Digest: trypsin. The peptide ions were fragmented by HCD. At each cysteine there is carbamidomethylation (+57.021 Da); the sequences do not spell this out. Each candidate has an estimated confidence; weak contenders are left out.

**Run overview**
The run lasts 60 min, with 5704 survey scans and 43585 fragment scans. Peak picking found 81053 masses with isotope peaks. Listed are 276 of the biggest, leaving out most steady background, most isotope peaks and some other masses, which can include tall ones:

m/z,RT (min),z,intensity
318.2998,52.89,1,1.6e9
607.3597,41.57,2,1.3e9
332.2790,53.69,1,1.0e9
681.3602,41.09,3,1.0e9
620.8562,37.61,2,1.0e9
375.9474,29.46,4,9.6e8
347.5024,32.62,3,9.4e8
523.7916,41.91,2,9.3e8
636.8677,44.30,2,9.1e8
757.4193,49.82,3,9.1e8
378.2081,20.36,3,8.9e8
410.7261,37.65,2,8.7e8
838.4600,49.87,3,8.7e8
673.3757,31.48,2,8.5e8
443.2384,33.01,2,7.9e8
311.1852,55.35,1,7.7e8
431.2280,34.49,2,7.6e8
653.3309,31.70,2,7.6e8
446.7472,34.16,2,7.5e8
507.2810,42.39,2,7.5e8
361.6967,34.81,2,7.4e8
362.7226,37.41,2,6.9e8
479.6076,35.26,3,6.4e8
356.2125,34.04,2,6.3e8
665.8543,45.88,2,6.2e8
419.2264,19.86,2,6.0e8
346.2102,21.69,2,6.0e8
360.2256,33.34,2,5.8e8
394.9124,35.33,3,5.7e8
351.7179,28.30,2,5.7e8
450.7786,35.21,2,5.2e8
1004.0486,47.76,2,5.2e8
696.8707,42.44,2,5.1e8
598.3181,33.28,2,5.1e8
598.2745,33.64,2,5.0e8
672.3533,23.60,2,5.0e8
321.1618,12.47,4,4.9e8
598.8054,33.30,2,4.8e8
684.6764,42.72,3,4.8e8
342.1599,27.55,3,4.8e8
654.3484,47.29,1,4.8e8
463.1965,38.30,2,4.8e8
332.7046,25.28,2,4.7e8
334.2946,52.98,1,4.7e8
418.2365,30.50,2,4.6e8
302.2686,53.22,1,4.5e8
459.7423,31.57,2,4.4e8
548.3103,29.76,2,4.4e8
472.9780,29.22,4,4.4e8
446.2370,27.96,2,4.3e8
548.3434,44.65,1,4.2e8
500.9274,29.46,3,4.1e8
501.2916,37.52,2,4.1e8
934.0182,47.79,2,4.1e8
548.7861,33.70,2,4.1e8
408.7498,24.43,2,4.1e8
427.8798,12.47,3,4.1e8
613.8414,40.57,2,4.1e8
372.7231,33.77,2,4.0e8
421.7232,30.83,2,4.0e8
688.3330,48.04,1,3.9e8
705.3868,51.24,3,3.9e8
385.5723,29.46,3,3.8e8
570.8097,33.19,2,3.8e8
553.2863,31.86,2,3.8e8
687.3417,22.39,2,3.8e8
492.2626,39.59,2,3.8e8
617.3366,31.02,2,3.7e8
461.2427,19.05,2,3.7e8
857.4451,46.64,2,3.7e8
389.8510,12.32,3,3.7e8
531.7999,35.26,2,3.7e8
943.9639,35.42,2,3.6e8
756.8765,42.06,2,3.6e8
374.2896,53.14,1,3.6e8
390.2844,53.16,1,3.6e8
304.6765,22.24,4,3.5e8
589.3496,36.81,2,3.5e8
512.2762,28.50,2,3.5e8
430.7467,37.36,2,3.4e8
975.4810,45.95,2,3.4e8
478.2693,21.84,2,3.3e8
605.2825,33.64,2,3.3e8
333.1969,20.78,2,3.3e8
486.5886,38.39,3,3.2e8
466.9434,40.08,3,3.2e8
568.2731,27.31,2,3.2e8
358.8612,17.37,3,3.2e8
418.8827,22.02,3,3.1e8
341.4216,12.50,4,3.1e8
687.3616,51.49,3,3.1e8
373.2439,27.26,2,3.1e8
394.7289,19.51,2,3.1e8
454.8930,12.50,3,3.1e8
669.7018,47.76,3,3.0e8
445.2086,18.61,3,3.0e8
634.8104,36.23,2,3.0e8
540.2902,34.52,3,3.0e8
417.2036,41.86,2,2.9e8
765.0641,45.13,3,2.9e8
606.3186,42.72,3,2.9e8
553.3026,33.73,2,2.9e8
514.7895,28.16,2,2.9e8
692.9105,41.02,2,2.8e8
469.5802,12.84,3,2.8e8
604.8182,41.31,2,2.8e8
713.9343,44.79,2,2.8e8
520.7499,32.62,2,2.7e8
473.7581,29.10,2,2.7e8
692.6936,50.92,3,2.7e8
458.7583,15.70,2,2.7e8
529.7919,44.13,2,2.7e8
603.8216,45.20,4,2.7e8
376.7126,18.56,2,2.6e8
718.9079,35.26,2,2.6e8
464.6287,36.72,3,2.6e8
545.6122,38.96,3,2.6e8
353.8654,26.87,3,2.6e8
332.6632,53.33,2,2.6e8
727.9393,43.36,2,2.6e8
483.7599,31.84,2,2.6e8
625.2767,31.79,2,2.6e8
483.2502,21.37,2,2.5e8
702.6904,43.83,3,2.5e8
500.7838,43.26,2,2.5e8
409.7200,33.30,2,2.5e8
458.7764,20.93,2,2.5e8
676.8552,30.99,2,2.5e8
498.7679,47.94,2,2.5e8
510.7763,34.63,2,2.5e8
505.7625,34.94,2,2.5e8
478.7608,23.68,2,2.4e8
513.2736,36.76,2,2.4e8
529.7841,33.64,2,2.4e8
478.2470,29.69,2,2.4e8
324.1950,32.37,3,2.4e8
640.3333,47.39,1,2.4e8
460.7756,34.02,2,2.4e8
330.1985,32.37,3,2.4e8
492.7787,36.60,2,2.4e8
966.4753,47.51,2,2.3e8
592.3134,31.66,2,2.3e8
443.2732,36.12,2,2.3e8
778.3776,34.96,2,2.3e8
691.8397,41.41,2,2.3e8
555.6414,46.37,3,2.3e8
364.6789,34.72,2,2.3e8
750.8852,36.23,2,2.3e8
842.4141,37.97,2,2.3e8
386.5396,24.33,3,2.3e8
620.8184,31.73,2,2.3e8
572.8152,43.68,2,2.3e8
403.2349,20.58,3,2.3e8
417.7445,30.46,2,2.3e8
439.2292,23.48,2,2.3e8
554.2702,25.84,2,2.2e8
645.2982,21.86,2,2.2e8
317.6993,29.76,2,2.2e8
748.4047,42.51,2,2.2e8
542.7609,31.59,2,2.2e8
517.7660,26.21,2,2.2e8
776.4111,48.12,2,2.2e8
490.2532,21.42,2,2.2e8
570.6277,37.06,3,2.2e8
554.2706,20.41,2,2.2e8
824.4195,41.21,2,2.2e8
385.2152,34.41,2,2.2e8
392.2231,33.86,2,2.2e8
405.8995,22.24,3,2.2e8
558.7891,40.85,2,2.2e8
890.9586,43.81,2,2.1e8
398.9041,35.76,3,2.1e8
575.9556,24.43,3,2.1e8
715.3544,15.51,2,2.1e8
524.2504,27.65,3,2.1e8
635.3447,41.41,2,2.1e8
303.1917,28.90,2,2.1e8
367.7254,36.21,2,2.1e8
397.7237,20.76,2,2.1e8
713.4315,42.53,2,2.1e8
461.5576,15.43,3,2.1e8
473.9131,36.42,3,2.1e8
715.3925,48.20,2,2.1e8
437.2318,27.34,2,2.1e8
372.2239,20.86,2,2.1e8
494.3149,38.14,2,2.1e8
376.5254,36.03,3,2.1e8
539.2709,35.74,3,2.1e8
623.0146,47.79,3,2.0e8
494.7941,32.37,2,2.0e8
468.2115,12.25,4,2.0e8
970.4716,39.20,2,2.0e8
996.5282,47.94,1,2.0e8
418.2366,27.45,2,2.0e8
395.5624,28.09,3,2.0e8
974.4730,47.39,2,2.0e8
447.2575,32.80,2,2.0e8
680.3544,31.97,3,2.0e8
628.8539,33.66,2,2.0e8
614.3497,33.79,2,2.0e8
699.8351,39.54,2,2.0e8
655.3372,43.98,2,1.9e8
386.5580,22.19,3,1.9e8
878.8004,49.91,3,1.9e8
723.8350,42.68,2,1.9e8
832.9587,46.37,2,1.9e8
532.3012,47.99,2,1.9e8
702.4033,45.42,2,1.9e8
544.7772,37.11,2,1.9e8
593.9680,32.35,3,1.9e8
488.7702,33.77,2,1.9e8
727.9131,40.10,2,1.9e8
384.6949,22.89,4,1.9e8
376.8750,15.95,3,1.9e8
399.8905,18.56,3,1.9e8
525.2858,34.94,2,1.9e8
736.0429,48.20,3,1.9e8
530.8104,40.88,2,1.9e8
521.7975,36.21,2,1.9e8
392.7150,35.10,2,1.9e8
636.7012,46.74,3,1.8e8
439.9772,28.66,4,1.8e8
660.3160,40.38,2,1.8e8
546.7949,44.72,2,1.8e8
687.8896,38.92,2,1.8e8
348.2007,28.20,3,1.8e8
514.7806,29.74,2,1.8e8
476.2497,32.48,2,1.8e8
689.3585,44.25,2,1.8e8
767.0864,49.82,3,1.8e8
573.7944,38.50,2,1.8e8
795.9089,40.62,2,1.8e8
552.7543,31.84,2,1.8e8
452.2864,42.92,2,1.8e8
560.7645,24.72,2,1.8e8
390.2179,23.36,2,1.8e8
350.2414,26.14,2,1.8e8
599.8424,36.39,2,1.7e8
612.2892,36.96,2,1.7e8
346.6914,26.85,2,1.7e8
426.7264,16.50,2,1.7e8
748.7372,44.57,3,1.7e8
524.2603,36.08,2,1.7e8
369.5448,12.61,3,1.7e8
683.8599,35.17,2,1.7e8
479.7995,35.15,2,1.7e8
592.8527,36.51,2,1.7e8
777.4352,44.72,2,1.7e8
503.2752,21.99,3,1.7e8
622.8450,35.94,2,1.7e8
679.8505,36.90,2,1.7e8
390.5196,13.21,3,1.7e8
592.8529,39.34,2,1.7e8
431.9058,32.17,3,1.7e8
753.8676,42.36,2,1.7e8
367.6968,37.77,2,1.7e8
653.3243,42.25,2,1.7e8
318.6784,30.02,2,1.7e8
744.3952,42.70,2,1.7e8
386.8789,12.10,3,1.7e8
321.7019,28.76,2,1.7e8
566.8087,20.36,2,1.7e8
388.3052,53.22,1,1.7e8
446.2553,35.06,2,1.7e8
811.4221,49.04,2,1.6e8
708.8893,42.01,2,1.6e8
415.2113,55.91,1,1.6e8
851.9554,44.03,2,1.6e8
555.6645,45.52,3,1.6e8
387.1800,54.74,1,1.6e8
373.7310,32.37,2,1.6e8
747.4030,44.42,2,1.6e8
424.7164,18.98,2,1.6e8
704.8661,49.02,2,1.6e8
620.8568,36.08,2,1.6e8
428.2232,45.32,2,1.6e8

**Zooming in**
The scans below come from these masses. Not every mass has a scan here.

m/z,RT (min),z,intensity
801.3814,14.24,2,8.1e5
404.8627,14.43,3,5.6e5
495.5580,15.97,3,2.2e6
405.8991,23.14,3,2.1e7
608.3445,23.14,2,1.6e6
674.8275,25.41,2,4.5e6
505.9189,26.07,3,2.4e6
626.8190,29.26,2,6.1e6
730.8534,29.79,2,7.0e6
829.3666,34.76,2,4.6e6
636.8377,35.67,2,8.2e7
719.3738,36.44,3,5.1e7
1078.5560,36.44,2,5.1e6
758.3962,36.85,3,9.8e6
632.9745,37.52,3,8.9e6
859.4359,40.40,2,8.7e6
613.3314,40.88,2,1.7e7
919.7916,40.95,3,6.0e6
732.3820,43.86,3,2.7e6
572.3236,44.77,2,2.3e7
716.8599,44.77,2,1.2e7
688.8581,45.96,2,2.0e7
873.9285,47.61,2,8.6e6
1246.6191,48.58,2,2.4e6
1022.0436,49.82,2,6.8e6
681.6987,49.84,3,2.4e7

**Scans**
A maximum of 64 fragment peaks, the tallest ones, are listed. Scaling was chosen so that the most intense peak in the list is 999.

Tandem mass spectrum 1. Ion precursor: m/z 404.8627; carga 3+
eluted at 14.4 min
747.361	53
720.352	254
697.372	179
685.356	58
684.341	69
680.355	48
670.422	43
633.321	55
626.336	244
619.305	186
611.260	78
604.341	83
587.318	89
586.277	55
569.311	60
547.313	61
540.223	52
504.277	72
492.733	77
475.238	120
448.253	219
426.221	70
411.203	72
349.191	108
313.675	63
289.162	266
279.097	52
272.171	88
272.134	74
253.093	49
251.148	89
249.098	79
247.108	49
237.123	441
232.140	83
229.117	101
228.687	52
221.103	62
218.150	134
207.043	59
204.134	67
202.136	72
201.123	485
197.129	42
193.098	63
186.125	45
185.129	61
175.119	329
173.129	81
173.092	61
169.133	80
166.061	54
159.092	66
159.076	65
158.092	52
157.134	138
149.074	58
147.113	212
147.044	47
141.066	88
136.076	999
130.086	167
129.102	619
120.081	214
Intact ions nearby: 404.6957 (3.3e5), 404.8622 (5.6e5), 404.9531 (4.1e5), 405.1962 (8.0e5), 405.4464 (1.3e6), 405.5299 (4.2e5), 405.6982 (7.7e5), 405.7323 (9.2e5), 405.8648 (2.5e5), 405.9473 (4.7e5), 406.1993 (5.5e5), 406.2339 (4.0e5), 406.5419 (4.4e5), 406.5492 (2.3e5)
Peak assignments: -
Assignment: no reliable match

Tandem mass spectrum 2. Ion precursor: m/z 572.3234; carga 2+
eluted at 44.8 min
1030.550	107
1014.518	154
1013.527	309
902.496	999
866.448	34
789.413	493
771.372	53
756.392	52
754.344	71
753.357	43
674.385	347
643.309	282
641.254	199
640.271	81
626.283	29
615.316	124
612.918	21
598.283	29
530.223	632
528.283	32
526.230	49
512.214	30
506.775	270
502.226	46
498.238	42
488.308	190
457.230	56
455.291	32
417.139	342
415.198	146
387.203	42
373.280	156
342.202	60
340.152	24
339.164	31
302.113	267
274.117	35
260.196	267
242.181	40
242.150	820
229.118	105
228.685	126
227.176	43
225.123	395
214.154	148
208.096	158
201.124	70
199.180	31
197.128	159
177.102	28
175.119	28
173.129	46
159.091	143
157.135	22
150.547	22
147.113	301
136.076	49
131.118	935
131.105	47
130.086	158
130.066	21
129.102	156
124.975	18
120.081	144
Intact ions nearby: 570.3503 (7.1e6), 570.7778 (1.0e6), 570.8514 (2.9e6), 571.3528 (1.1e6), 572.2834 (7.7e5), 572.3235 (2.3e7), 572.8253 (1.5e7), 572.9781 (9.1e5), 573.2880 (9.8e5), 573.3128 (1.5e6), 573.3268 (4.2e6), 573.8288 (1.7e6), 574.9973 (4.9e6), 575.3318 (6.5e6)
Peak assignments: 147.113 y1, 260.196 y2, 373.280 y3, 488.308 y4, 674.385 y5, 789.413 y6, 902.496 y7, 1030.550 y8, 242.150 b2, 771.372 b6, 129.102 y1-H2O, 130.086 y1-NH3, 1013.527 y8-NH3, 506.775 y8-H2O 2+, 225.123 b2-NH3, 753.357 b6-H2O, 754.344 b6-NH3, 214.154 a2, 199.180 internal II-CO, 201.124 internal LD-CO, 227.176 internal II, 229.118 internal LD, 274.117 internal DW-CO, 302.113 internal DW, 342.202 internal DII, 415.198 internal LDW, 417.139 internal DWD, 528.283 internal WDII, 530.223 internal LDWD, 159.091 imm W
Assignment: LQLDWDIIK
Reliability: almost certain
Other possibilities: none found

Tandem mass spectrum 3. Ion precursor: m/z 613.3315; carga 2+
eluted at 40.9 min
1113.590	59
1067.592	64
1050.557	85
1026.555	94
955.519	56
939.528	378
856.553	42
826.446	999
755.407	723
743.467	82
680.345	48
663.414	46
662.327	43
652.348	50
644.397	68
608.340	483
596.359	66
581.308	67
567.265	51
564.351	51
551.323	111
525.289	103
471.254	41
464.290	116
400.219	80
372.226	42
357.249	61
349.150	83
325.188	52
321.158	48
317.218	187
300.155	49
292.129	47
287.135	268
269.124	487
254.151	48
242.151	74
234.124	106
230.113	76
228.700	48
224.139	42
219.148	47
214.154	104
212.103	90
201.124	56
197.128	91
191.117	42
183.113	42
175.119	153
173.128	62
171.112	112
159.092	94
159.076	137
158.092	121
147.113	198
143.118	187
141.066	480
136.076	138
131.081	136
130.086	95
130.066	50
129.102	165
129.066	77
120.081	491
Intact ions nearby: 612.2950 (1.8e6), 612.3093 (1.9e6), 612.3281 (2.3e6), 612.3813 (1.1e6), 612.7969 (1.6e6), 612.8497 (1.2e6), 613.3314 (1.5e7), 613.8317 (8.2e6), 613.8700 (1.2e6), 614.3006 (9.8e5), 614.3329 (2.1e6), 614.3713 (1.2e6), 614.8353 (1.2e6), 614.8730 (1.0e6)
Peak assignments: 147.113 y1, 317.218 y3, 464.290 y4, 551.323 y5, 608.340 y6, 755.407 y7, 826.446 y8, 939.528 y9, 1067.592 y10, 159.076 b2, 287.135 b3, 400.219 b4, 471.254 b5, 129.102 y1-H2O, 130.086 y1-NH3, 1050.557 y10-NH3, 525.289 y10-H2O 2+, 141.066 b2-H2O, 269.124 b3-H2O, 131.081 a2, 372.226 a4, 143.118 internal GI-CO, 171.112 internal GI, 212.103 internal TQ-H2O, 214.154 internal QL-CO, 230.113 internal TQ, 242.151 internal QL, 292.129 internal FGS, 349.150 internal GSFG, 120.081 imm F
Assignment: GTQLAFGSFGIK
Reliability: almost certain
Other possibilities: none found

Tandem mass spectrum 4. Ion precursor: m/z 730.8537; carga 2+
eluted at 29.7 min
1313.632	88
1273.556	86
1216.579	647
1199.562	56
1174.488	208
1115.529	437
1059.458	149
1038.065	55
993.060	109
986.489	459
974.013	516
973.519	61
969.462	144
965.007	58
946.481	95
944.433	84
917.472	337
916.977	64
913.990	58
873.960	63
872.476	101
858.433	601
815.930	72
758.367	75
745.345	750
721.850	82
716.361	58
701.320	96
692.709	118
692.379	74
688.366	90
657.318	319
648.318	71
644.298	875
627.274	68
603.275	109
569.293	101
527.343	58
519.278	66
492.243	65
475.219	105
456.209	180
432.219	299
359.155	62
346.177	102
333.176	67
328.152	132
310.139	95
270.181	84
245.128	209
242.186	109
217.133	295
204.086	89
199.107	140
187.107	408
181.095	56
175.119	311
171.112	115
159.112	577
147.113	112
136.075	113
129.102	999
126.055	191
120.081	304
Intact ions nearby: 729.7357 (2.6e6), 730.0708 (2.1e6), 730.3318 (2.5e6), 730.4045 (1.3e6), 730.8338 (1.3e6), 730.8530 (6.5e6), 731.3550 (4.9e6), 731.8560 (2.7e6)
Peak assignments: 175.119 y1, 432.219 y3, 644.298 y5, 745.345 y6, 858.433 y7, 986.489 y8, 1115.529 y9, 1216.579 y10, 1313.632 y11, 657.318 y11 2+, 245.128 b2, 346.177 b3, 475.219 b4, 603.275 b5, 716.361 b6, 627.274 y5-NH3, 969.462 y8-NH3, 1199.562 y10-NH3, 648.318 y11-H2O 2+, 217.133 a2, 688.366 a6, 721.850 parent-H2O 2+, 171.112 internal PT-CO, 199.107 internal PT, 310.139 internal PTE-H2O, 328.152 internal PTE, 359.155 internal TEQ, 456.209 internal PTEQ, 569.293 internal PTEQL, 120.081 imm F
Assignment: FPTEQLTPDQER
Reliability: almost certain
Other possibilities: none found

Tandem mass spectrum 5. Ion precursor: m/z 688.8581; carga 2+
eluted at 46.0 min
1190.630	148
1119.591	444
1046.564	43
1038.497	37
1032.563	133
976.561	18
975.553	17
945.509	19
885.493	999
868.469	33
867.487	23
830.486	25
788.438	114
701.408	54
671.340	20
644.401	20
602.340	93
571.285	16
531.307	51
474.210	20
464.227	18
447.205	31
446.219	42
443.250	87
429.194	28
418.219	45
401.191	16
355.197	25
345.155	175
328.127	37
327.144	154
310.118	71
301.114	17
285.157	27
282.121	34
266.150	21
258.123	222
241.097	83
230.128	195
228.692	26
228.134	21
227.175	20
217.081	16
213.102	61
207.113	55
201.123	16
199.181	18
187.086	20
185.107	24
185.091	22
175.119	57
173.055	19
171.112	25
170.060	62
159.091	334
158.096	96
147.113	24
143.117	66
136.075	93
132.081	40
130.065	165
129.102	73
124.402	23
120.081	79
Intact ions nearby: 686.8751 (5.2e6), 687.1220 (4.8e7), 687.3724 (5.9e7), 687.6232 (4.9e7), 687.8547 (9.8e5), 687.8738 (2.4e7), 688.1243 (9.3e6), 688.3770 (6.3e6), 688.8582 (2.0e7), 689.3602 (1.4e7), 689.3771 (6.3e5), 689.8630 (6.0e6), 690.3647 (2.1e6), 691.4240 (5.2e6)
Peak assignments: 175.119 y1, 418.219 y3, 531.307 y4, 602.340 y5, 701.408 y6, 788.438 y7, 885.493 y8, 443.250 y8 2+, 1032.563 y9, 1119.591 y10, 1190.630 y11, 258.123 b2, 345.155 b3, 401.191 y3-NH3, 867.487 y8-H2O, 868.469 y8-NH3, 327.144 b3-H2O, 474.210 b4-H2O, 230.128 a2, 143.117 internal VA-CO, 171.112 internal VA, 185.091 internal PS, 355.197 internal PSVA, 120.081 imm F, 159.091 imm W
Assignment: WASFPSVALGWR
Reliability: almost certain
Other possibilities: none found

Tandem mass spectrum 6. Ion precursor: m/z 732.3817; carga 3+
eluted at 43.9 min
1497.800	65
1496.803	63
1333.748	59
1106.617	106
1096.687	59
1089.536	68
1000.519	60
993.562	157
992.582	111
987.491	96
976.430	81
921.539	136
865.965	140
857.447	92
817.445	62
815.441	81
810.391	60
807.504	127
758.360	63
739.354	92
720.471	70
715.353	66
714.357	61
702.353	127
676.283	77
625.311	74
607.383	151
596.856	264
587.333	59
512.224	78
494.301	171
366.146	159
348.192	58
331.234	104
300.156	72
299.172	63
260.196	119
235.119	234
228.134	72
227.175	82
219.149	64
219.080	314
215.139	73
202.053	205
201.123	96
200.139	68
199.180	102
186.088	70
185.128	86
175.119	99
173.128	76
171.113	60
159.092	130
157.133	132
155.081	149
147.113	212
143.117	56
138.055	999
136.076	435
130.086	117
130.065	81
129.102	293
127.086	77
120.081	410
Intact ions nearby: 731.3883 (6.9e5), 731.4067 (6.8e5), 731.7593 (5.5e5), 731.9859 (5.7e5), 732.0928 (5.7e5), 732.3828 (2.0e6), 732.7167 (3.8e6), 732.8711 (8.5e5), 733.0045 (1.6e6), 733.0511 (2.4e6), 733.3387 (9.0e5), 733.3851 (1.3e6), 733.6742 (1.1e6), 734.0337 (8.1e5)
Peak assignments: 147.113 y1, 260.196 y2, 331.234 y3, 494.301 y4, 607.383 y5, 720.471 y6, 807.504 y7, 921.539 y8, 992.582 y9, 1106.617 y10, 1333.748 y12, 1496.803 y13, 817.445 y14 2+, 865.965 y15 2+, 219.080 b2, 366.146 b3, 976.430 b8, 1089.536 b9, 129.102 y1-H2O, 130.086 y1-NH3, 857.447 y15-NH3 2+, 155.081 b2-CH4SO, 299.172 internal LNA, 348.192 internal IYA, 512.224 internal PHYN, 625.311 internal PHYNL, 739.354 internal PHYNLN, 120.081 imm F, 136.076 imm Y, 1497.800 y13 13C
Assignment: AM[+15.9949]FVPHYNLNANSIIYALK
Reliability: almost certain
Other possibilities: none found

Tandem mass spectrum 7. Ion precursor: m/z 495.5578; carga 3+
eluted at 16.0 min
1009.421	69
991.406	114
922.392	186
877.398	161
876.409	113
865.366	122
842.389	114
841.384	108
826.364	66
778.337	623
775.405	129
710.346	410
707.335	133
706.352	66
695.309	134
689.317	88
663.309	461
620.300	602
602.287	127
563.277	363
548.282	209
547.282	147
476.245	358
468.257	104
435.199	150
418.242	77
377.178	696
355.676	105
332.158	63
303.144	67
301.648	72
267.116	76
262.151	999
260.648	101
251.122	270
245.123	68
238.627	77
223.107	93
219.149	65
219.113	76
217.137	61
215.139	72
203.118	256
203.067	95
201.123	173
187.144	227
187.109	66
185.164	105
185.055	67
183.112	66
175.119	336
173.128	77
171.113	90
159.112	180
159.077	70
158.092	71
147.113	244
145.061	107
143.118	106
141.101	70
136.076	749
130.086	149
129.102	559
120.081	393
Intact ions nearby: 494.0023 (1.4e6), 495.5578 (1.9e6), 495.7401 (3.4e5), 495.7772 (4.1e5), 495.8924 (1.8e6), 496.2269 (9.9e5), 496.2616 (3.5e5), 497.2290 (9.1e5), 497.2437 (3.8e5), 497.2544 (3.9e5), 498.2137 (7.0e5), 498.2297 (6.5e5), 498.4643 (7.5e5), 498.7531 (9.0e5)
Peak assignments: 175.119 y1, 262.151 y2, 377.178 y3, 476.245 y4, 238.627 y4 2+, 563.277 y5, 620.300 y6, 707.335 y7, 435.199 b3, 548.282 b4, 663.309 b5, 332.158 b5 2+, 778.337 b6, 865.366 b7, 922.392 b8, 1009.421 b9, 158.092 y1-NH3, 245.123 y2-NH3, 602.287 y6-H2O, 301.648 y6-H2O 2+, 689.317 y7-H2O, 303.144 b2-NH3, 991.406 b9-H2O, 145.061 internal SG, 159.112 internal SV-CO, 185.055 internal DS-H2O, 187.109 internal SV, 203.067 internal DS, 136.076 imm Y
Assignment: YRDLDDSGSVDSR
Reliability: almost certain
Other possibilities: none found

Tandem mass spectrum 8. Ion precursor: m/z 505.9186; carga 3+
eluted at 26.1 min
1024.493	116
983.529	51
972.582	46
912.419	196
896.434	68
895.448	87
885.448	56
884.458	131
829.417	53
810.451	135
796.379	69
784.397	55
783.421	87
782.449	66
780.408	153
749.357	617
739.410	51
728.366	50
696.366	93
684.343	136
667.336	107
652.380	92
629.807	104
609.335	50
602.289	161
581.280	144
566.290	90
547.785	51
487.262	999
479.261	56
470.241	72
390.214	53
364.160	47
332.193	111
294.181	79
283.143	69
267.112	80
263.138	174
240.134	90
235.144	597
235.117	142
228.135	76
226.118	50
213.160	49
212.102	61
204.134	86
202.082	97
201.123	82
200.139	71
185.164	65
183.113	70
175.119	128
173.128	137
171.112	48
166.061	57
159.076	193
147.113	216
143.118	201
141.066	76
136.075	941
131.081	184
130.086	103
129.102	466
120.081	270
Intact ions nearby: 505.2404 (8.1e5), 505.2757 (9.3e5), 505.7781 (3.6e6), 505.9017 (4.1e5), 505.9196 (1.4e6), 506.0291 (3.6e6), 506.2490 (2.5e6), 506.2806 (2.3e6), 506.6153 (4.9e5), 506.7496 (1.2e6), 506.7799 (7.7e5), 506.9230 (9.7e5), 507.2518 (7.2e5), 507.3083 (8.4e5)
Peak assignments: 147.113 y1, 332.193 y4, 479.261 y5, 240.134 y5 2+, 566.290 y6, 667.336 y7, 796.379 y8, 895.448 y9, 1024.493 y10, 581.280 y11 2+, 629.807 y12 2+, 159.076 b2, 129.102 y1-H2O, 130.086 y1-NH3, 200.139 y2-H2O, 201.123 y2-NH3, 141.066 b2-H2O, 131.081 a2, 364.160 internal PHE, 120.081 imm F
Assignment: GTVPHEVETSFGGAK
Reliability: almost certain
Other possibilities: none found

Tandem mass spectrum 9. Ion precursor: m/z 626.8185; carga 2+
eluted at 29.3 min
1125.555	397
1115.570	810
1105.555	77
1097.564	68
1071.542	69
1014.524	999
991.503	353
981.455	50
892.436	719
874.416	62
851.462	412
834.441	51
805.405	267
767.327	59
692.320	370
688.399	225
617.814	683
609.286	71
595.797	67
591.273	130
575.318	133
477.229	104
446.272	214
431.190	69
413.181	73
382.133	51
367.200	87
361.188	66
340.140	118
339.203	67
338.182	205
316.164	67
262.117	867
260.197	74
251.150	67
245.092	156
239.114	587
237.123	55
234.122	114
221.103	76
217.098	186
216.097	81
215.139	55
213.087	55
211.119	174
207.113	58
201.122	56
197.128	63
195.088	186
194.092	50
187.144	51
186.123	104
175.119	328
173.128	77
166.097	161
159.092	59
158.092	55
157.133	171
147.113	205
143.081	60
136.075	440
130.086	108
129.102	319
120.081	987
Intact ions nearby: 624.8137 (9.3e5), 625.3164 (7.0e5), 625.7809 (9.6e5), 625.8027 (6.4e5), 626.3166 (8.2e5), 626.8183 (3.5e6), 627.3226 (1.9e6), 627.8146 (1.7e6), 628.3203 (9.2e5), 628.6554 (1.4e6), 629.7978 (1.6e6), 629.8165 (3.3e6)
Peak assignments: 175.119 y1, 446.272 y4, 575.318 y5, 688.399 y6, 851.462 y7, 1014.524 y8, 1115.570 y9, 239.114 b2, 158.092 y1-NH3, 834.441 y7-NH3, 1097.564 y9-H2O, 221.103 b2-H2O, 211.119 a2, 617.814 parent-H2O 2+, 136.075 imm Y
Assignment: HTYYLEGTLR
Reliability: about even
Other possibilities: HTYYLEGTIR (about even)
These differ only by I and L, which have the same mass.

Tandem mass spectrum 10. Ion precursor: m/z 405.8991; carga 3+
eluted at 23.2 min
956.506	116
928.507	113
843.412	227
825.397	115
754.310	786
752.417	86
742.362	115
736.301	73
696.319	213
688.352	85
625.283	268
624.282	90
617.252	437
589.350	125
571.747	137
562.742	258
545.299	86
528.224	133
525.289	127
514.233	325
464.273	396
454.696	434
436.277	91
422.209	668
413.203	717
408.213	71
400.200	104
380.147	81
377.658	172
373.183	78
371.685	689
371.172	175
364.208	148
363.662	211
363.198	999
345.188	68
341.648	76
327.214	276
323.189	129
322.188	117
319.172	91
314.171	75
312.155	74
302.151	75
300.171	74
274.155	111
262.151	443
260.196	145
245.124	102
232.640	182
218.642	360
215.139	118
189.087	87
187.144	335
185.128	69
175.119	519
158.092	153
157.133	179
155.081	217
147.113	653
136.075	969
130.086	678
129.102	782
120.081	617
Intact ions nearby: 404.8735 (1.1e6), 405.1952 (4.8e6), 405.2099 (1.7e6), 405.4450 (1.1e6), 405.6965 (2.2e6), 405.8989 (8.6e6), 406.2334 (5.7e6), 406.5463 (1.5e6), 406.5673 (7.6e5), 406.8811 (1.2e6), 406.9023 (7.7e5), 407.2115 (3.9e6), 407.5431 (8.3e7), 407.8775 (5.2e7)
Peak assignments: 147.113 y1, 260.196 y2, 187.144 y3 2+, 589.350 y5, 752.417 y6, 327.214 b3, 464.273 b4, 232.640 b4 2+, 314.171 b5 2+, 742.362 b6, 371.685 b6 2+, 843.412 b7, 422.209 b7 2+, 129.102 y1-H2O, 130.086 y1-NH3, 825.397 b7-H2O, 413.203 b7-H2O 2+, 436.277 a4, 380.147 internal YDT, 136.075 imm Y
Assignment: RLGHYDTLIK
Reliability: almost certain
Other possibilities: none found

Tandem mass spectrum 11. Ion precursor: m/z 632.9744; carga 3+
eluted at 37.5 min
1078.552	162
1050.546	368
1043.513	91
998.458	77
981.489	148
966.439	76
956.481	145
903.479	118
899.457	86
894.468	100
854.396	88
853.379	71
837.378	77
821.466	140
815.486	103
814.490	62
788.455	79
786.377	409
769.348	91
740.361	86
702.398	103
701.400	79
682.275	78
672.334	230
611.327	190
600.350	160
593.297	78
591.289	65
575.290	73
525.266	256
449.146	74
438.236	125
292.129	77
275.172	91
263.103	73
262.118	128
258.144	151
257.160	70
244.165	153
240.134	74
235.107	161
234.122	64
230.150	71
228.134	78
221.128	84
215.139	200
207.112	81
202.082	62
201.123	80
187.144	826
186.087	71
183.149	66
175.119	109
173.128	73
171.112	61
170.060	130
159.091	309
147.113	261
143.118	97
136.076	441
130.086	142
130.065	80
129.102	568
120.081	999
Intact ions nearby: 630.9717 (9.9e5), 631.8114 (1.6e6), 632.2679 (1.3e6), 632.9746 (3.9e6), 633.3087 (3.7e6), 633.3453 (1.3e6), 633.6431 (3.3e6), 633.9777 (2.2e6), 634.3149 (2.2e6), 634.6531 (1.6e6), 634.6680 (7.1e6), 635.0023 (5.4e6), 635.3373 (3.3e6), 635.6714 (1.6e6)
Peak assignments: 147.113 y1, 275.172 y2, 438.236 y3, 525.266 y4, 672.334 y5, 786.377 y6, 899.457 y7, 956.481 y8, 1043.513 y9, 230.150 b2, 593.297 b5, 740.361 b6, 854.396 b7, 998.458 b9, 129.102 y1-H2O, 130.086 y1-NH3, 257.160 y2-H2O, 258.144 y2-NH3, 769.348 y6-NH3, 837.378 b7-NH3, 143.118 internal GL-CO, 171.112 internal GL, 202.082 internal NS, 207.112 internal FS-CO, 228.134 internal LN, 234.122 internal FN-CO, 235.107 internal FS, 262.118 internal FN, 263.103 internal DF, 292.129 internal YQ, 120.081 imm F, 136.076 imm Y
Assignment: TKDFTFNSGLNFSYQK
Reliability: almost certain
Other possibilities: none found

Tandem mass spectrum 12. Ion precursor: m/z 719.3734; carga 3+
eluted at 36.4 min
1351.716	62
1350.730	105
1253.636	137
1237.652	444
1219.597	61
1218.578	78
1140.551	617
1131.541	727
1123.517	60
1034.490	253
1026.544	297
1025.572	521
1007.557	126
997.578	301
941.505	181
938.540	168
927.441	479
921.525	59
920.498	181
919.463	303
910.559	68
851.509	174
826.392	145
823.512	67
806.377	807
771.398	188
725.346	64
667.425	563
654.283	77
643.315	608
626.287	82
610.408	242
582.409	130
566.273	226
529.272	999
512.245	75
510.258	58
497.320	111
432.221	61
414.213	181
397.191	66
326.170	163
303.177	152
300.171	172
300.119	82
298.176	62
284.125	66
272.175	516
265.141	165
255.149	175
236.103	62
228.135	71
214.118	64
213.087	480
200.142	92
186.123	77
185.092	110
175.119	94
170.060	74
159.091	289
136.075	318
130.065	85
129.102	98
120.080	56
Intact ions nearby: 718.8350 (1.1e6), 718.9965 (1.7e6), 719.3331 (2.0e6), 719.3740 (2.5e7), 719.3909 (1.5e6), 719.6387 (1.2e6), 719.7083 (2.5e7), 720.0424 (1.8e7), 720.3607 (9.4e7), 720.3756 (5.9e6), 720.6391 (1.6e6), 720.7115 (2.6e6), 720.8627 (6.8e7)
Peak assignments: 175.119 y1, 303.177 y3, 432.221 y4, 529.272 y5, 265.141 y5 2+, 643.315 y6, 806.377 y7, 919.463 y8, 1034.490 y9, 1131.541 y10, 566.273 y10 2+, 1218.578 y11, 497.320 b4, 610.408 b5, 667.425 b6, 851.509 b8, 938.540 b9, 1025.572 b10, 1237.652 b12, 1350.730 b13, 414.213 y4-H2O, 512.245 y5-NH3, 626.287 y6-NH3, 1007.557 b10-H2O, 582.409 a5, 823.512 a8, 997.578 a10, 185.092 internal PS, 213.087 internal PD, 228.135 internal LN, 300.119 internal SPD, 326.170 internal PDI, 136.075 imm Y
Assignment: LRLNIGPSSSPDIYNPEAGR
Reliability: almost certain
Other possibilities: none found

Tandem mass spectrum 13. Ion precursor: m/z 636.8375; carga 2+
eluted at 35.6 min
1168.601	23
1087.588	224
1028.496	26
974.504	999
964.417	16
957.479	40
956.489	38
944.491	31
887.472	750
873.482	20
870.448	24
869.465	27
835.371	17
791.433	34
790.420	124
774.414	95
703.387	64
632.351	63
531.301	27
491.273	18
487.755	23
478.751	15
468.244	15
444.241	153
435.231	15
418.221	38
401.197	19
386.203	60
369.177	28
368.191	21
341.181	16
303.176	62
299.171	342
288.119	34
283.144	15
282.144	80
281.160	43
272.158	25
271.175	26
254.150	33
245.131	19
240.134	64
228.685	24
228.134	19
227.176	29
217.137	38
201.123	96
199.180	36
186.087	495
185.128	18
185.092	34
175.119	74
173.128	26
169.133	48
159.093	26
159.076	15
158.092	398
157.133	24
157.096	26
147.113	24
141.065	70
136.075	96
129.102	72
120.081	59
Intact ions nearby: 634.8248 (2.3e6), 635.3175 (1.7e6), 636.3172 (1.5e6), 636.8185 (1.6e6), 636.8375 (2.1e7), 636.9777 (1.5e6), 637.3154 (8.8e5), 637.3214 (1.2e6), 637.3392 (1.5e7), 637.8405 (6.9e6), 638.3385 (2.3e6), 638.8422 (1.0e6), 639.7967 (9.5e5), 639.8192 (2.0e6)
Peak assignments: 175.119 y1, 418.221 y3, 531.301 y4, 632.351 y5, 703.387 y6, 790.420 y7, 887.472 y8, 444.241 y8 2+, 974.504 y9, 487.755 y9 2+, 1087.588 y10, 186.087 b2, 299.171 b3, 386.203 b4, 401.197 y3-NH3, 869.465 y8-H2O, 870.448 y8-NH3, 435.231 y8-H2O 2+, 956.489 y9-H2O, 957.479 y9-NH3, 478.751 y9-H2O 2+, 281.160 b3-H2O, 282.144 b3-NH3, 368.191 b4-H2O, 369.177 b4-NH3, 158.092 a2, 271.175 a3, 141.065 internal SA-H2O, 157.096 internal SP-CO, 157.133 internal AI-CO, 159.076 internal SA, 173.128 internal IS-CO, 185.092 internal SP, 185.128 internal AI, 201.123 internal IS, 254.150 internal AIS-H2O, 272.158 internal AIS, 159.093 imm W
Assignment: NAISPSATLGWR
Reliability: almost certain
Other possibilities: none found

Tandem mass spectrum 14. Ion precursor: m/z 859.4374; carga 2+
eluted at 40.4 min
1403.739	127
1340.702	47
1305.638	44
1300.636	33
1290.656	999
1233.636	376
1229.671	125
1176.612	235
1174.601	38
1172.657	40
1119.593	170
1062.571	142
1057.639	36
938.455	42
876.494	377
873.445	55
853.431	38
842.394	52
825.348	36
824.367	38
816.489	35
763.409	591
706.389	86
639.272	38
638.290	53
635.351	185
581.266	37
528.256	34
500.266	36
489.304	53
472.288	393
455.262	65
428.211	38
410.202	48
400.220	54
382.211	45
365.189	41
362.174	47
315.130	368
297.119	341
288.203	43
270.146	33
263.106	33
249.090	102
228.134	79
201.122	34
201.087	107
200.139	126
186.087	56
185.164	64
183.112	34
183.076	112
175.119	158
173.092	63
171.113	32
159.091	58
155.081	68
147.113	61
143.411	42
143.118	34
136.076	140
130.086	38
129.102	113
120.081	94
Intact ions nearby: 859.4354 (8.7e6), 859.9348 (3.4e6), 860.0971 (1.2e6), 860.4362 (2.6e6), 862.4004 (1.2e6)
Peak assignments: 175.119 y1, 472.288 y4, 635.351 y5, 706.389 y6, 763.409 y7, 876.494 y8, 1062.571 y9, 1119.593 y10, 1176.612 y11, 1233.636 y12, 1290.656 y13, 1403.739 y14, 201.087 b2, 315.130 b3, 428.211 b4, 455.262 y4-NH3, 183.076 b2-H2O, 297.119 b3-H2O, 410.202 b4-H2O, 581.266 b7-H2O, 638.290 b8-H2O, 639.272 b8-NH3, 824.367 b9-H2O, 825.348 b9-NH3, 173.092 a2, 400.220 a4, 143.118 internal LG-CO, 171.113 internal LG, 183.112 internal TV-H2O, 186.087 internal AN, 200.139 internal NL-CO, 201.122 internal TV, 228.134 internal NL, 136.076 imm Y, 159.091 imm W
Assignment: EANLGGGGWLGAYPTVR
Reliability: almost certain
Other possibilities: none found

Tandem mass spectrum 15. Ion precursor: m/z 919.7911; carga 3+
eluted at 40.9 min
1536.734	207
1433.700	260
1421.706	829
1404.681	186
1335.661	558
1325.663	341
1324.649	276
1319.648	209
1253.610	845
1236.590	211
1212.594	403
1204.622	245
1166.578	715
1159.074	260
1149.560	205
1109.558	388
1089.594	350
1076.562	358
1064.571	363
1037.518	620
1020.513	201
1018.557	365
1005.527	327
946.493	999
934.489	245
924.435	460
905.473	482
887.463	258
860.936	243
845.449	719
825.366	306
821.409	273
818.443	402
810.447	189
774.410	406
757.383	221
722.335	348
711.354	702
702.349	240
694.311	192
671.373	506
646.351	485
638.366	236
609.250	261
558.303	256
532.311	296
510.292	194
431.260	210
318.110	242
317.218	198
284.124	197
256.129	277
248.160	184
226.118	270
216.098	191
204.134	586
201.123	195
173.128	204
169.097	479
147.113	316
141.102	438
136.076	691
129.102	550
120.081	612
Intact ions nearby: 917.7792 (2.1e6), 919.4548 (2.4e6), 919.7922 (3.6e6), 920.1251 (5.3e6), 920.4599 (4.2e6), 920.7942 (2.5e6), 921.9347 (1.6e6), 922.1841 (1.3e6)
Peak assignments: 147.113 y1, 204.134 y2, 317.218 y3, 431.260 y4, 532.311 y5, 646.351 y6, 774.410 y7, 845.449 y8, 946.493 y9, 1109.558 y10, 1166.578 y11, 1253.610 y12, 1324.649 y13, 1421.706 y14, 711.354 y14 2+, 1536.734 y15, 671.373 b6, 818.443 b7, 905.473 b8, 1018.557 b9, 1089.594 b10, 1335.661 b12, 129.102 y1-H2O, 757.383 y7-NH3, 1149.560 y11-NH3, 1236.590 y12-NH3, 1404.681 y14-NH3, 702.349 y14-H2O 2+, 169.097 b2-H2O, 284.124 b3-H2O, 887.463 b8-H2O, 173.128 internal SL-CO, 201.123 internal SL, 216.098 internal NT, 256.129 internal PAS, 318.110 internal AMD, 120.081 imm F, 136.076 imm Y, 1325.663 y13 13C
Assignment: VSDKQIFSLAMDPASGYTAQNTNLGK with an M+1 precursor
Reliability: almost certain
Other possibilities: none found

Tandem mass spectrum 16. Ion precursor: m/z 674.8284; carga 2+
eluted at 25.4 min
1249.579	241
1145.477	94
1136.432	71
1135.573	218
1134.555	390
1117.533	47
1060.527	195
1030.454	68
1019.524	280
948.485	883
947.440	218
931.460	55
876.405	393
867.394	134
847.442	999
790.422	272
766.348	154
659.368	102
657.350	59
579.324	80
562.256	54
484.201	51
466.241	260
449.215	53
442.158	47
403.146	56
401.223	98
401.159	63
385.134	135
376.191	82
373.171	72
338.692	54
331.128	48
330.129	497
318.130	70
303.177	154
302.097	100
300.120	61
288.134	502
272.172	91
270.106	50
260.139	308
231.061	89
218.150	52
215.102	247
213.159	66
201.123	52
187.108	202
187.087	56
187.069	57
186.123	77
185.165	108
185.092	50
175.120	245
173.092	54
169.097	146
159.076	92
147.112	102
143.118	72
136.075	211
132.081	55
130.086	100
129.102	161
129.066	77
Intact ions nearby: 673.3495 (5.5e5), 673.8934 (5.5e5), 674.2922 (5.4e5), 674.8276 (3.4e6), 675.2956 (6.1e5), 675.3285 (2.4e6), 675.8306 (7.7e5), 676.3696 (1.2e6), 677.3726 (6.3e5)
Peak assignments: 175.120 y1, 303.177 y2, 466.241 y3, 579.324 y4, 790.422 y6, 847.442 y7, 948.485 y8, 1019.524 y9, 1134.555 y10, 1249.579 y11, 215.102 b2, 330.129 b3, 449.215 y3-NH3, 931.460 y8-NH3, 1117.533 y10-NH3, 484.201 b5-H2O, 187.108 a2, 159.076 internal TG, 173.092 internal AT, 231.061 internal DD, 302.097 internal DDA, 403.146 internal DDAT, 136.075 imm Y
Assignment: VDDATGNPLYQR
Reliability: almost certain
Other possibilities: none found

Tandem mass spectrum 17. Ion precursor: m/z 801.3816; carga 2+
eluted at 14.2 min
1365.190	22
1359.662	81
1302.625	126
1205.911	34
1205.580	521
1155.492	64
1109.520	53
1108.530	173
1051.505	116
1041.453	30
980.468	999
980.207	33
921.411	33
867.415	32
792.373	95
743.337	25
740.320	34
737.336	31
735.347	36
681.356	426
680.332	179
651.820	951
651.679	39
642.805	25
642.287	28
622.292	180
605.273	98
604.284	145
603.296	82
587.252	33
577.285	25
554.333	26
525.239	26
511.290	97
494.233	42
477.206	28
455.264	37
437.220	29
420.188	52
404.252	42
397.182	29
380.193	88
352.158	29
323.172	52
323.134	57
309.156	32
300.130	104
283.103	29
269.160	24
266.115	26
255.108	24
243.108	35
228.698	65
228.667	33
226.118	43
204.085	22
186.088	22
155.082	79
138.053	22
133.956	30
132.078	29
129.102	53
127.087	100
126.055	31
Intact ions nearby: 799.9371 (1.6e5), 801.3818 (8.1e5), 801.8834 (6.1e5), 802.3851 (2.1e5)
Peak assignments: 511.290 y5, 681.356 y7, 867.415 y9, 980.468 y10, 1051.505 y11, 1108.530 y12, 1205.580 y13, 603.296 y13 2+, 1302.625 y14, 651.820 y14 2+, 1359.662 y15, 680.332 y15 2+, 243.108 b3, 300.130 b4, 397.182 b5, 494.233 b6, 622.292 b8, 735.347 b9, 792.373 b10, 921.411 b11, 129.102 y1-H2O, 642.805 y14-H2O 2+, 283.103 b4-NH3, 477.206 b6-NH3, 604.284 b8-H2O, 605.273 b8-NH3, 127.087 internal GP-CO, 155.082 internal GP, 186.088 internal GQ, 226.118 internal PGA, 309.156 internal GPPG, 323.172 internal PPGA, 380.193 internal QGPP
Assignment: GGQGPPGAP[+15.9949]GEP[+15.9949]GPP[+15.9949]GPK
Reliability: more likely than not
Other possibilities: none found

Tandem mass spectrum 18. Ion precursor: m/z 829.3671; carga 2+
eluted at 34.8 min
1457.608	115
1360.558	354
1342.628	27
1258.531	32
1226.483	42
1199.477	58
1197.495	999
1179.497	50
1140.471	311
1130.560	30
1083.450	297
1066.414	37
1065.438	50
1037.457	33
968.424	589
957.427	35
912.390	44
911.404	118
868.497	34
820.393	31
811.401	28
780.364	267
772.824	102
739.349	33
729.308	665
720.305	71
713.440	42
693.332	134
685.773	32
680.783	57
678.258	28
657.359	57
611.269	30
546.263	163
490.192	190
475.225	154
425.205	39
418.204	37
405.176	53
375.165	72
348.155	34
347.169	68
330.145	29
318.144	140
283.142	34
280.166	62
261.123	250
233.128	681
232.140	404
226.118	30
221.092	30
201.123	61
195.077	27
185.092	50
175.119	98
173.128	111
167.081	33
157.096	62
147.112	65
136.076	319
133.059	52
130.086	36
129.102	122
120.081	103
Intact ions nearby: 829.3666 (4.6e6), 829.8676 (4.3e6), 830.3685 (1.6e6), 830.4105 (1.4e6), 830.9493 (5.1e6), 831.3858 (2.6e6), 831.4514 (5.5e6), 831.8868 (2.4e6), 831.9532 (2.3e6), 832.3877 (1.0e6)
Peak assignments: 175.119 y1, 232.140 y2, 347.169 y3, 418.204 y4, 475.225 y5, 546.263 y6, 693.332 y7, 780.364 y8, 911.404 y9, 968.424 y10, 1083.450 y11, 1140.471 y12, 1197.495 y13, 1360.558 y14, 680.783 y14 2+, 1457.608 y15, 729.308 y15 2+, 772.824 y16 2+, 201.123 b2, 330.145 y3-NH3, 1065.438 y11-H2O, 720.305 y15-H2O 2+, 280.166 b3-H2O, 173.128 a2, 157.096 internal SP-CO, 167.081 internal SP-H2O, 185.092 internal SP, 221.092 internal YG, 233.128 internal PY-CO, 261.123 internal PY, 318.144 internal PYG, 348.155 internal SPY, 375.165 internal PYGG, 405.176 internal SPYG, 490.192 internal PYGGN[+0.9840], 120.081 imm F, 136.076 imm Y
Assignment: LSPYGGN[+0.9840]GMSFAGADGR
Reliability: almost certain
Other possibilities: none found

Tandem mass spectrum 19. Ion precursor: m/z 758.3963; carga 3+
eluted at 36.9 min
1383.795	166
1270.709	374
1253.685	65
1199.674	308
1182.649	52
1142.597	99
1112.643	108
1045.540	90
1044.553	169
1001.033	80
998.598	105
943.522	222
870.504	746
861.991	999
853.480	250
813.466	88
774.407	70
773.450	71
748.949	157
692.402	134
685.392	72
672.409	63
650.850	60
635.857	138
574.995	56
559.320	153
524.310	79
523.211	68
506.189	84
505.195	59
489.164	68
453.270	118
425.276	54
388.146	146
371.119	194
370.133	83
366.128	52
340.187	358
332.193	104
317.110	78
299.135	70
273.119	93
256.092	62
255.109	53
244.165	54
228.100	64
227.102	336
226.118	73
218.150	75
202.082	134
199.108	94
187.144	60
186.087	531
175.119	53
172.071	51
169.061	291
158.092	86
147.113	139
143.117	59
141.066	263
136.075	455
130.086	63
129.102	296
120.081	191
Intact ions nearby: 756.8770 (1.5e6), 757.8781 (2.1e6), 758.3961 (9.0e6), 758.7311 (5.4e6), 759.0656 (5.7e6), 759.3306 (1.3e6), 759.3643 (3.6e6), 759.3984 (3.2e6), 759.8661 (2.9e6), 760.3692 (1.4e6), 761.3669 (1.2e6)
Peak assignments: 147.113 y1, 218.150 y2, 332.193 y3, 559.320 y6, 672.409 y7, 773.450 y8, 870.504 y9, 998.598 y10, 1112.643 y11, 1199.674 y12, 1270.709 y13, 635.857 y13 2+, 1383.795 y14, 692.402 y14 2+, 748.949 y15 2+, 813.466 y16 2+, 861.991 y17 2+, 943.522 y18 2+, 1001.033 y19 2+, 1044.553 y20 2+, 186.087 b2, 273.119 b3, 388.146 b4, 129.102 y1-H2O, 130.086 y1-NH3, 853.480 y9-NH3, 1182.649 y12-NH3, 1253.685 y13-NH3, 169.061 b2-NH3, 255.109 b3-H2O, 256.092 b3-NH3, 370.133 b4-H2O, 371.119 b4-NH3, 158.092 a2, 199.108 internal PT, 202.082 internal NS, 227.102 internal PE, 317.110 internal NSD, 340.187 internal PEL, 366.128 internal SDY, 453.270 internal PELL, 505.195 internal DYPE, 524.310 internal PELLA, 136.075 imm Y
Assignment: ANSDYPELLASNKPTLGGLNAK
Reliability: almost certain
Other possibilities: none found

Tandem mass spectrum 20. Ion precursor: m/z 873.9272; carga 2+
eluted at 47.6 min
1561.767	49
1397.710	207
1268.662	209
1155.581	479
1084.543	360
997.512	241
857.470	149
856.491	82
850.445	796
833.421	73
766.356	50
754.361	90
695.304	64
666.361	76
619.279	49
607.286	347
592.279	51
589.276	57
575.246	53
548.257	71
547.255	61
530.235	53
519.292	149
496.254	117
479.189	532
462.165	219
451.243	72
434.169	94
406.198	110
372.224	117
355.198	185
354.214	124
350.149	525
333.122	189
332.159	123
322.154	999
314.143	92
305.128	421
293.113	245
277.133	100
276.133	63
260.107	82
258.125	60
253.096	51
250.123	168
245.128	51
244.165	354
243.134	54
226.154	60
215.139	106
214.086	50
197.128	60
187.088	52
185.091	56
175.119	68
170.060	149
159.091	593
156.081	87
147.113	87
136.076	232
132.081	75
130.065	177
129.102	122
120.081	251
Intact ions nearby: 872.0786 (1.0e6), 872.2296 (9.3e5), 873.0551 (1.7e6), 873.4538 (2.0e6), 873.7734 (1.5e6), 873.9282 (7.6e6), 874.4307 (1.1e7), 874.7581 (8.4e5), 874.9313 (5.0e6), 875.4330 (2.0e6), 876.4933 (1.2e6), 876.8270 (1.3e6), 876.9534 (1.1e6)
Peak assignments: 147.113 y1, 244.165 y2, 372.224 y3, 519.292 y4, 666.361 y5, 850.445 y7, 997.512 y8, 1084.543 y9, 1155.581 y10, 1268.662 y11, 1397.710 y12, 350.149 b2, 479.189 b3, 592.279 b4, 129.102 y1-H2O, 226.154 y2-H2O, 354.214 y3-H2O, 355.198 y3-NH3, 833.421 y7-NH3, 322.154 a2, 185.091 internal PS, 215.139 internal EI-CO, 243.134 internal EI, 245.128 internal FP, 276.133 internal FQ, 293.113 internal YE, 332.159 internal SFP, 406.198 internal YEI, 607.286 internal PSFFQ, 120.081 imm F, 136.076 imm Y, 159.091 imm W
Assignment: WYEIASFPSFFQPK
Reliability: almost certain
Other possibilities: none found

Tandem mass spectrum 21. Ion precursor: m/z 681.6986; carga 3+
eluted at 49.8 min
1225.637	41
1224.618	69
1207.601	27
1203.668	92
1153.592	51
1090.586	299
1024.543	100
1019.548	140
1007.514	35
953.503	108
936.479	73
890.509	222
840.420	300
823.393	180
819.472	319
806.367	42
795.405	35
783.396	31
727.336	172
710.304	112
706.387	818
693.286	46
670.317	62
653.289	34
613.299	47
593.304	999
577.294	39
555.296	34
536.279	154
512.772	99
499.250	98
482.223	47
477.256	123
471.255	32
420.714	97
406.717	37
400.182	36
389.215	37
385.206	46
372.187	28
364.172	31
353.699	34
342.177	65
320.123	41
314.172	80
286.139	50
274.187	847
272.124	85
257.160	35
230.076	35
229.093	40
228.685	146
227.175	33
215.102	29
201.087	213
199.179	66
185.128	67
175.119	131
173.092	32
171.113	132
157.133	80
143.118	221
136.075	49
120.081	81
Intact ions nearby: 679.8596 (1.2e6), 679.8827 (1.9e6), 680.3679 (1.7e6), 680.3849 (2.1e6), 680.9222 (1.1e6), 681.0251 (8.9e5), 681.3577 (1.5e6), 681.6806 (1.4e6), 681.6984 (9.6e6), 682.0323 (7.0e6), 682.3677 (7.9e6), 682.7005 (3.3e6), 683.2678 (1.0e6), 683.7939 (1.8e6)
Peak assignments: 175.119 y1, 274.187 y2, 389.215 y3, 536.279 y4, 593.304 y5, 706.387 y6, 353.699 y6 2+, 819.472 y7, 890.509 y8, 1019.548 y9, 1090.586 y10, 1203.668 y11, 171.113 b2, 286.139 b3, 400.182 b4, 499.250 b5, 613.299 b6, 727.336 b7, 840.420 b8, 953.503 b9, 1024.543 b10, 1153.592 b11, 1224.618 b12, 257.160 y2-NH3, 372.187 y3-NH3, 482.223 b5-NH3, 710.304 b7-NH3, 823.393 b8-NH3, 936.479 b9-NH3, 1007.514 b10-NH3, 1207.601 b12-NH3, 143.118 a2, 471.255 a5, 157.133 internal IA-CO, 173.092 internal AE-CO, 185.128 internal IA, 199.179 internal II-CO, 201.087 internal AE, 215.102 internal VD, 227.175 internal II, 229.093 internal NN, 230.076 internal DN, 272.124 internal AEA, 314.172 internal IAE, 320.123 internal GFD, 342.177 internal NNI, 385.206 internal IAEA, 120.081 imm F
Assignment: AVDNVNNIIAEAIIGFDVR
Reliability: almost certain
Other possibilities: none found

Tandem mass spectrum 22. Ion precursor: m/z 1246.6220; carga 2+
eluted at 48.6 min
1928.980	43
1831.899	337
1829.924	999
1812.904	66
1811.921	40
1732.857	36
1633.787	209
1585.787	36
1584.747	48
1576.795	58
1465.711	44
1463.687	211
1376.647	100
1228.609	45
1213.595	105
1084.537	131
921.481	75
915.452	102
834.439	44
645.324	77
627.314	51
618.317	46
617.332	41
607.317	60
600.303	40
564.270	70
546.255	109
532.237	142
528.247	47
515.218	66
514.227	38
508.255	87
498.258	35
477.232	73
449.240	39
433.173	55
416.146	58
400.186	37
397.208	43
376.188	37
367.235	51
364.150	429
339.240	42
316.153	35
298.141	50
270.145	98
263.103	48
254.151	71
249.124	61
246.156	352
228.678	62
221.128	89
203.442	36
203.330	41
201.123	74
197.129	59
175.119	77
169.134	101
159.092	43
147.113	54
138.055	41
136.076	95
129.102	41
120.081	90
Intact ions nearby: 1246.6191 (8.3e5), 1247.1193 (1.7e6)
Peak assignments: 175.119 y1, 246.156 y2, 508.255 y4, 607.317 y5, 834.439 y7, 921.481 y8, 1084.537 y9, 1213.595 y10, 1376.647 y11, 1463.687 y12, 1576.795 y13, 1633.787 y14, 1732.857 y15, 1829.924 y16, 915.452 y16 2+, 1928.980 y17, 249.124 b2, 364.150 b3, 477.232 b4, 564.270 b5, 1811.921 y16-H2O, 1812.904 y16-NH3, 546.255 b5-H2O, 645.324 b6-H2O, 221.128 a2, 449.240 a4, 169.134 internal VP-CO, 197.129 internal VP, 201.123 internal LS, 254.151 internal PVG, 263.103 internal FD, 298.141 internal DLS-H2O, 316.153 internal DLS, 367.235 internal PVGL, 376.188 internal FDL, 617.332 internal PVGLSY, 120.081 imm F, 136.076 imm Y
Assignment: TFDLSVPVGLSYEYSNLVFDAR
Reliability: almost certain
Other possibilities: none found

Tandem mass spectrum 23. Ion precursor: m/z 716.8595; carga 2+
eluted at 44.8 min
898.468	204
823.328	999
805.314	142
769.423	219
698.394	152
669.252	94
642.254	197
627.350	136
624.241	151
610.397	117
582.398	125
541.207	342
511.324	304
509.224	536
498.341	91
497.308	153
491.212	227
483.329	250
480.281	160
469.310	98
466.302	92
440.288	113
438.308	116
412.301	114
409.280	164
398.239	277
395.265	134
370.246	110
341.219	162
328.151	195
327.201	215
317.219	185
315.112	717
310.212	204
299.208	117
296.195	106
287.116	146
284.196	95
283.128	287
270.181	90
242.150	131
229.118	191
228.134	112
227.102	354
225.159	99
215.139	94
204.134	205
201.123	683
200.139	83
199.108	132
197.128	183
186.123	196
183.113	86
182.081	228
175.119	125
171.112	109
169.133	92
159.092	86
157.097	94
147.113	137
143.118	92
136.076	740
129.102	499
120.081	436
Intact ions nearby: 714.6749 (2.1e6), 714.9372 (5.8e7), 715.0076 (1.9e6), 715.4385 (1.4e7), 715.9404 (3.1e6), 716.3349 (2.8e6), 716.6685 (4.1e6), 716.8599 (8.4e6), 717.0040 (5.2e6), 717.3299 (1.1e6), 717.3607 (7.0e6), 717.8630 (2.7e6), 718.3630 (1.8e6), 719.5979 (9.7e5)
Peak assignments: 182.081 y1, 283.128 y2, 509.224 y4, 669.252 y5, 823.328 y7, 157.097 b2, 270.181 b3, 327.201 b4, 440.288 b5, 511.324 b6, 610.397 b7, 491.212 y4-H2O, 805.314 y7-H2O, 129.102 a2, 299.208 a4, 483.329 a6, 582.398 a7, 242.150 internal GLA, 284.196 internal LGL, 315.112 internal PGC, 328.151 internal PET, 341.219 internal GLAV, 541.207 internal PGCPE, 642.254 internal PGCPET, 136.076 imm Y
Assignment: GVLGLAVPGCPETY
Reliability: almost certain
Other possibilities: none found

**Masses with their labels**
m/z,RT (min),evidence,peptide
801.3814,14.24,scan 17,GGQGPPGAP[+15.9949]GEP[+15.9949]GPP[+15.9949]GPK (uncertain)
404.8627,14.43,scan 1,unlabelled
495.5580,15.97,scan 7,YRDLDDSGSVDSR
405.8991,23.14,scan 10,RLGHYDTLIK
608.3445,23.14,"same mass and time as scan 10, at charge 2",RLGHYDTLIK
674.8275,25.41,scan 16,VDDATGNPLYQR
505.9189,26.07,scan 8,GTVPHEVETSFGGAK
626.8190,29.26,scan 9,HTYYLEGTLR (I or L uncertain)
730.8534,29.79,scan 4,FPTEQLTPDQER
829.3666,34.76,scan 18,LSPYGGN[+0.9840]GMSFAGADGR
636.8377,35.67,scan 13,NAISPSATLGWR
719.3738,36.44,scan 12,LRLNIGPSSSPDIYNPEAGR
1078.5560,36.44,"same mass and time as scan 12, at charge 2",LRLNIGPSSSPDIYNPEAGR
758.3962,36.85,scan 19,ANSDYPELLASNKPTLGGLNAK
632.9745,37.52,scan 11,TKDFTFNSGLNFSYQK
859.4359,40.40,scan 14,EANLGGGGWLGAYPTVR
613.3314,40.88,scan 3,GTQLAFGSFGIK
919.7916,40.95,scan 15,VSDKQIFSLAMDPASGYTAQNTNLGK with an M+1 precursor
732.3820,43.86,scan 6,AM[+15.9949]FVPHYNLNANSIIYALK
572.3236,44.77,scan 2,LQLDWDIIK
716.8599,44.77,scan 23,GVLGLAVPGCPETY
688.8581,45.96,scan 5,WASFPSVALGWR
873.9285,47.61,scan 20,WYEIASFPSFFQPK
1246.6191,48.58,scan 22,TFDLSVPVGLSYEYSNLVFDAR
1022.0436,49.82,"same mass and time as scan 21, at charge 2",AVDNVNNIIAEAIIGFDVR
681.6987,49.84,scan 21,AVDNVNNIIAEAIIGFDVR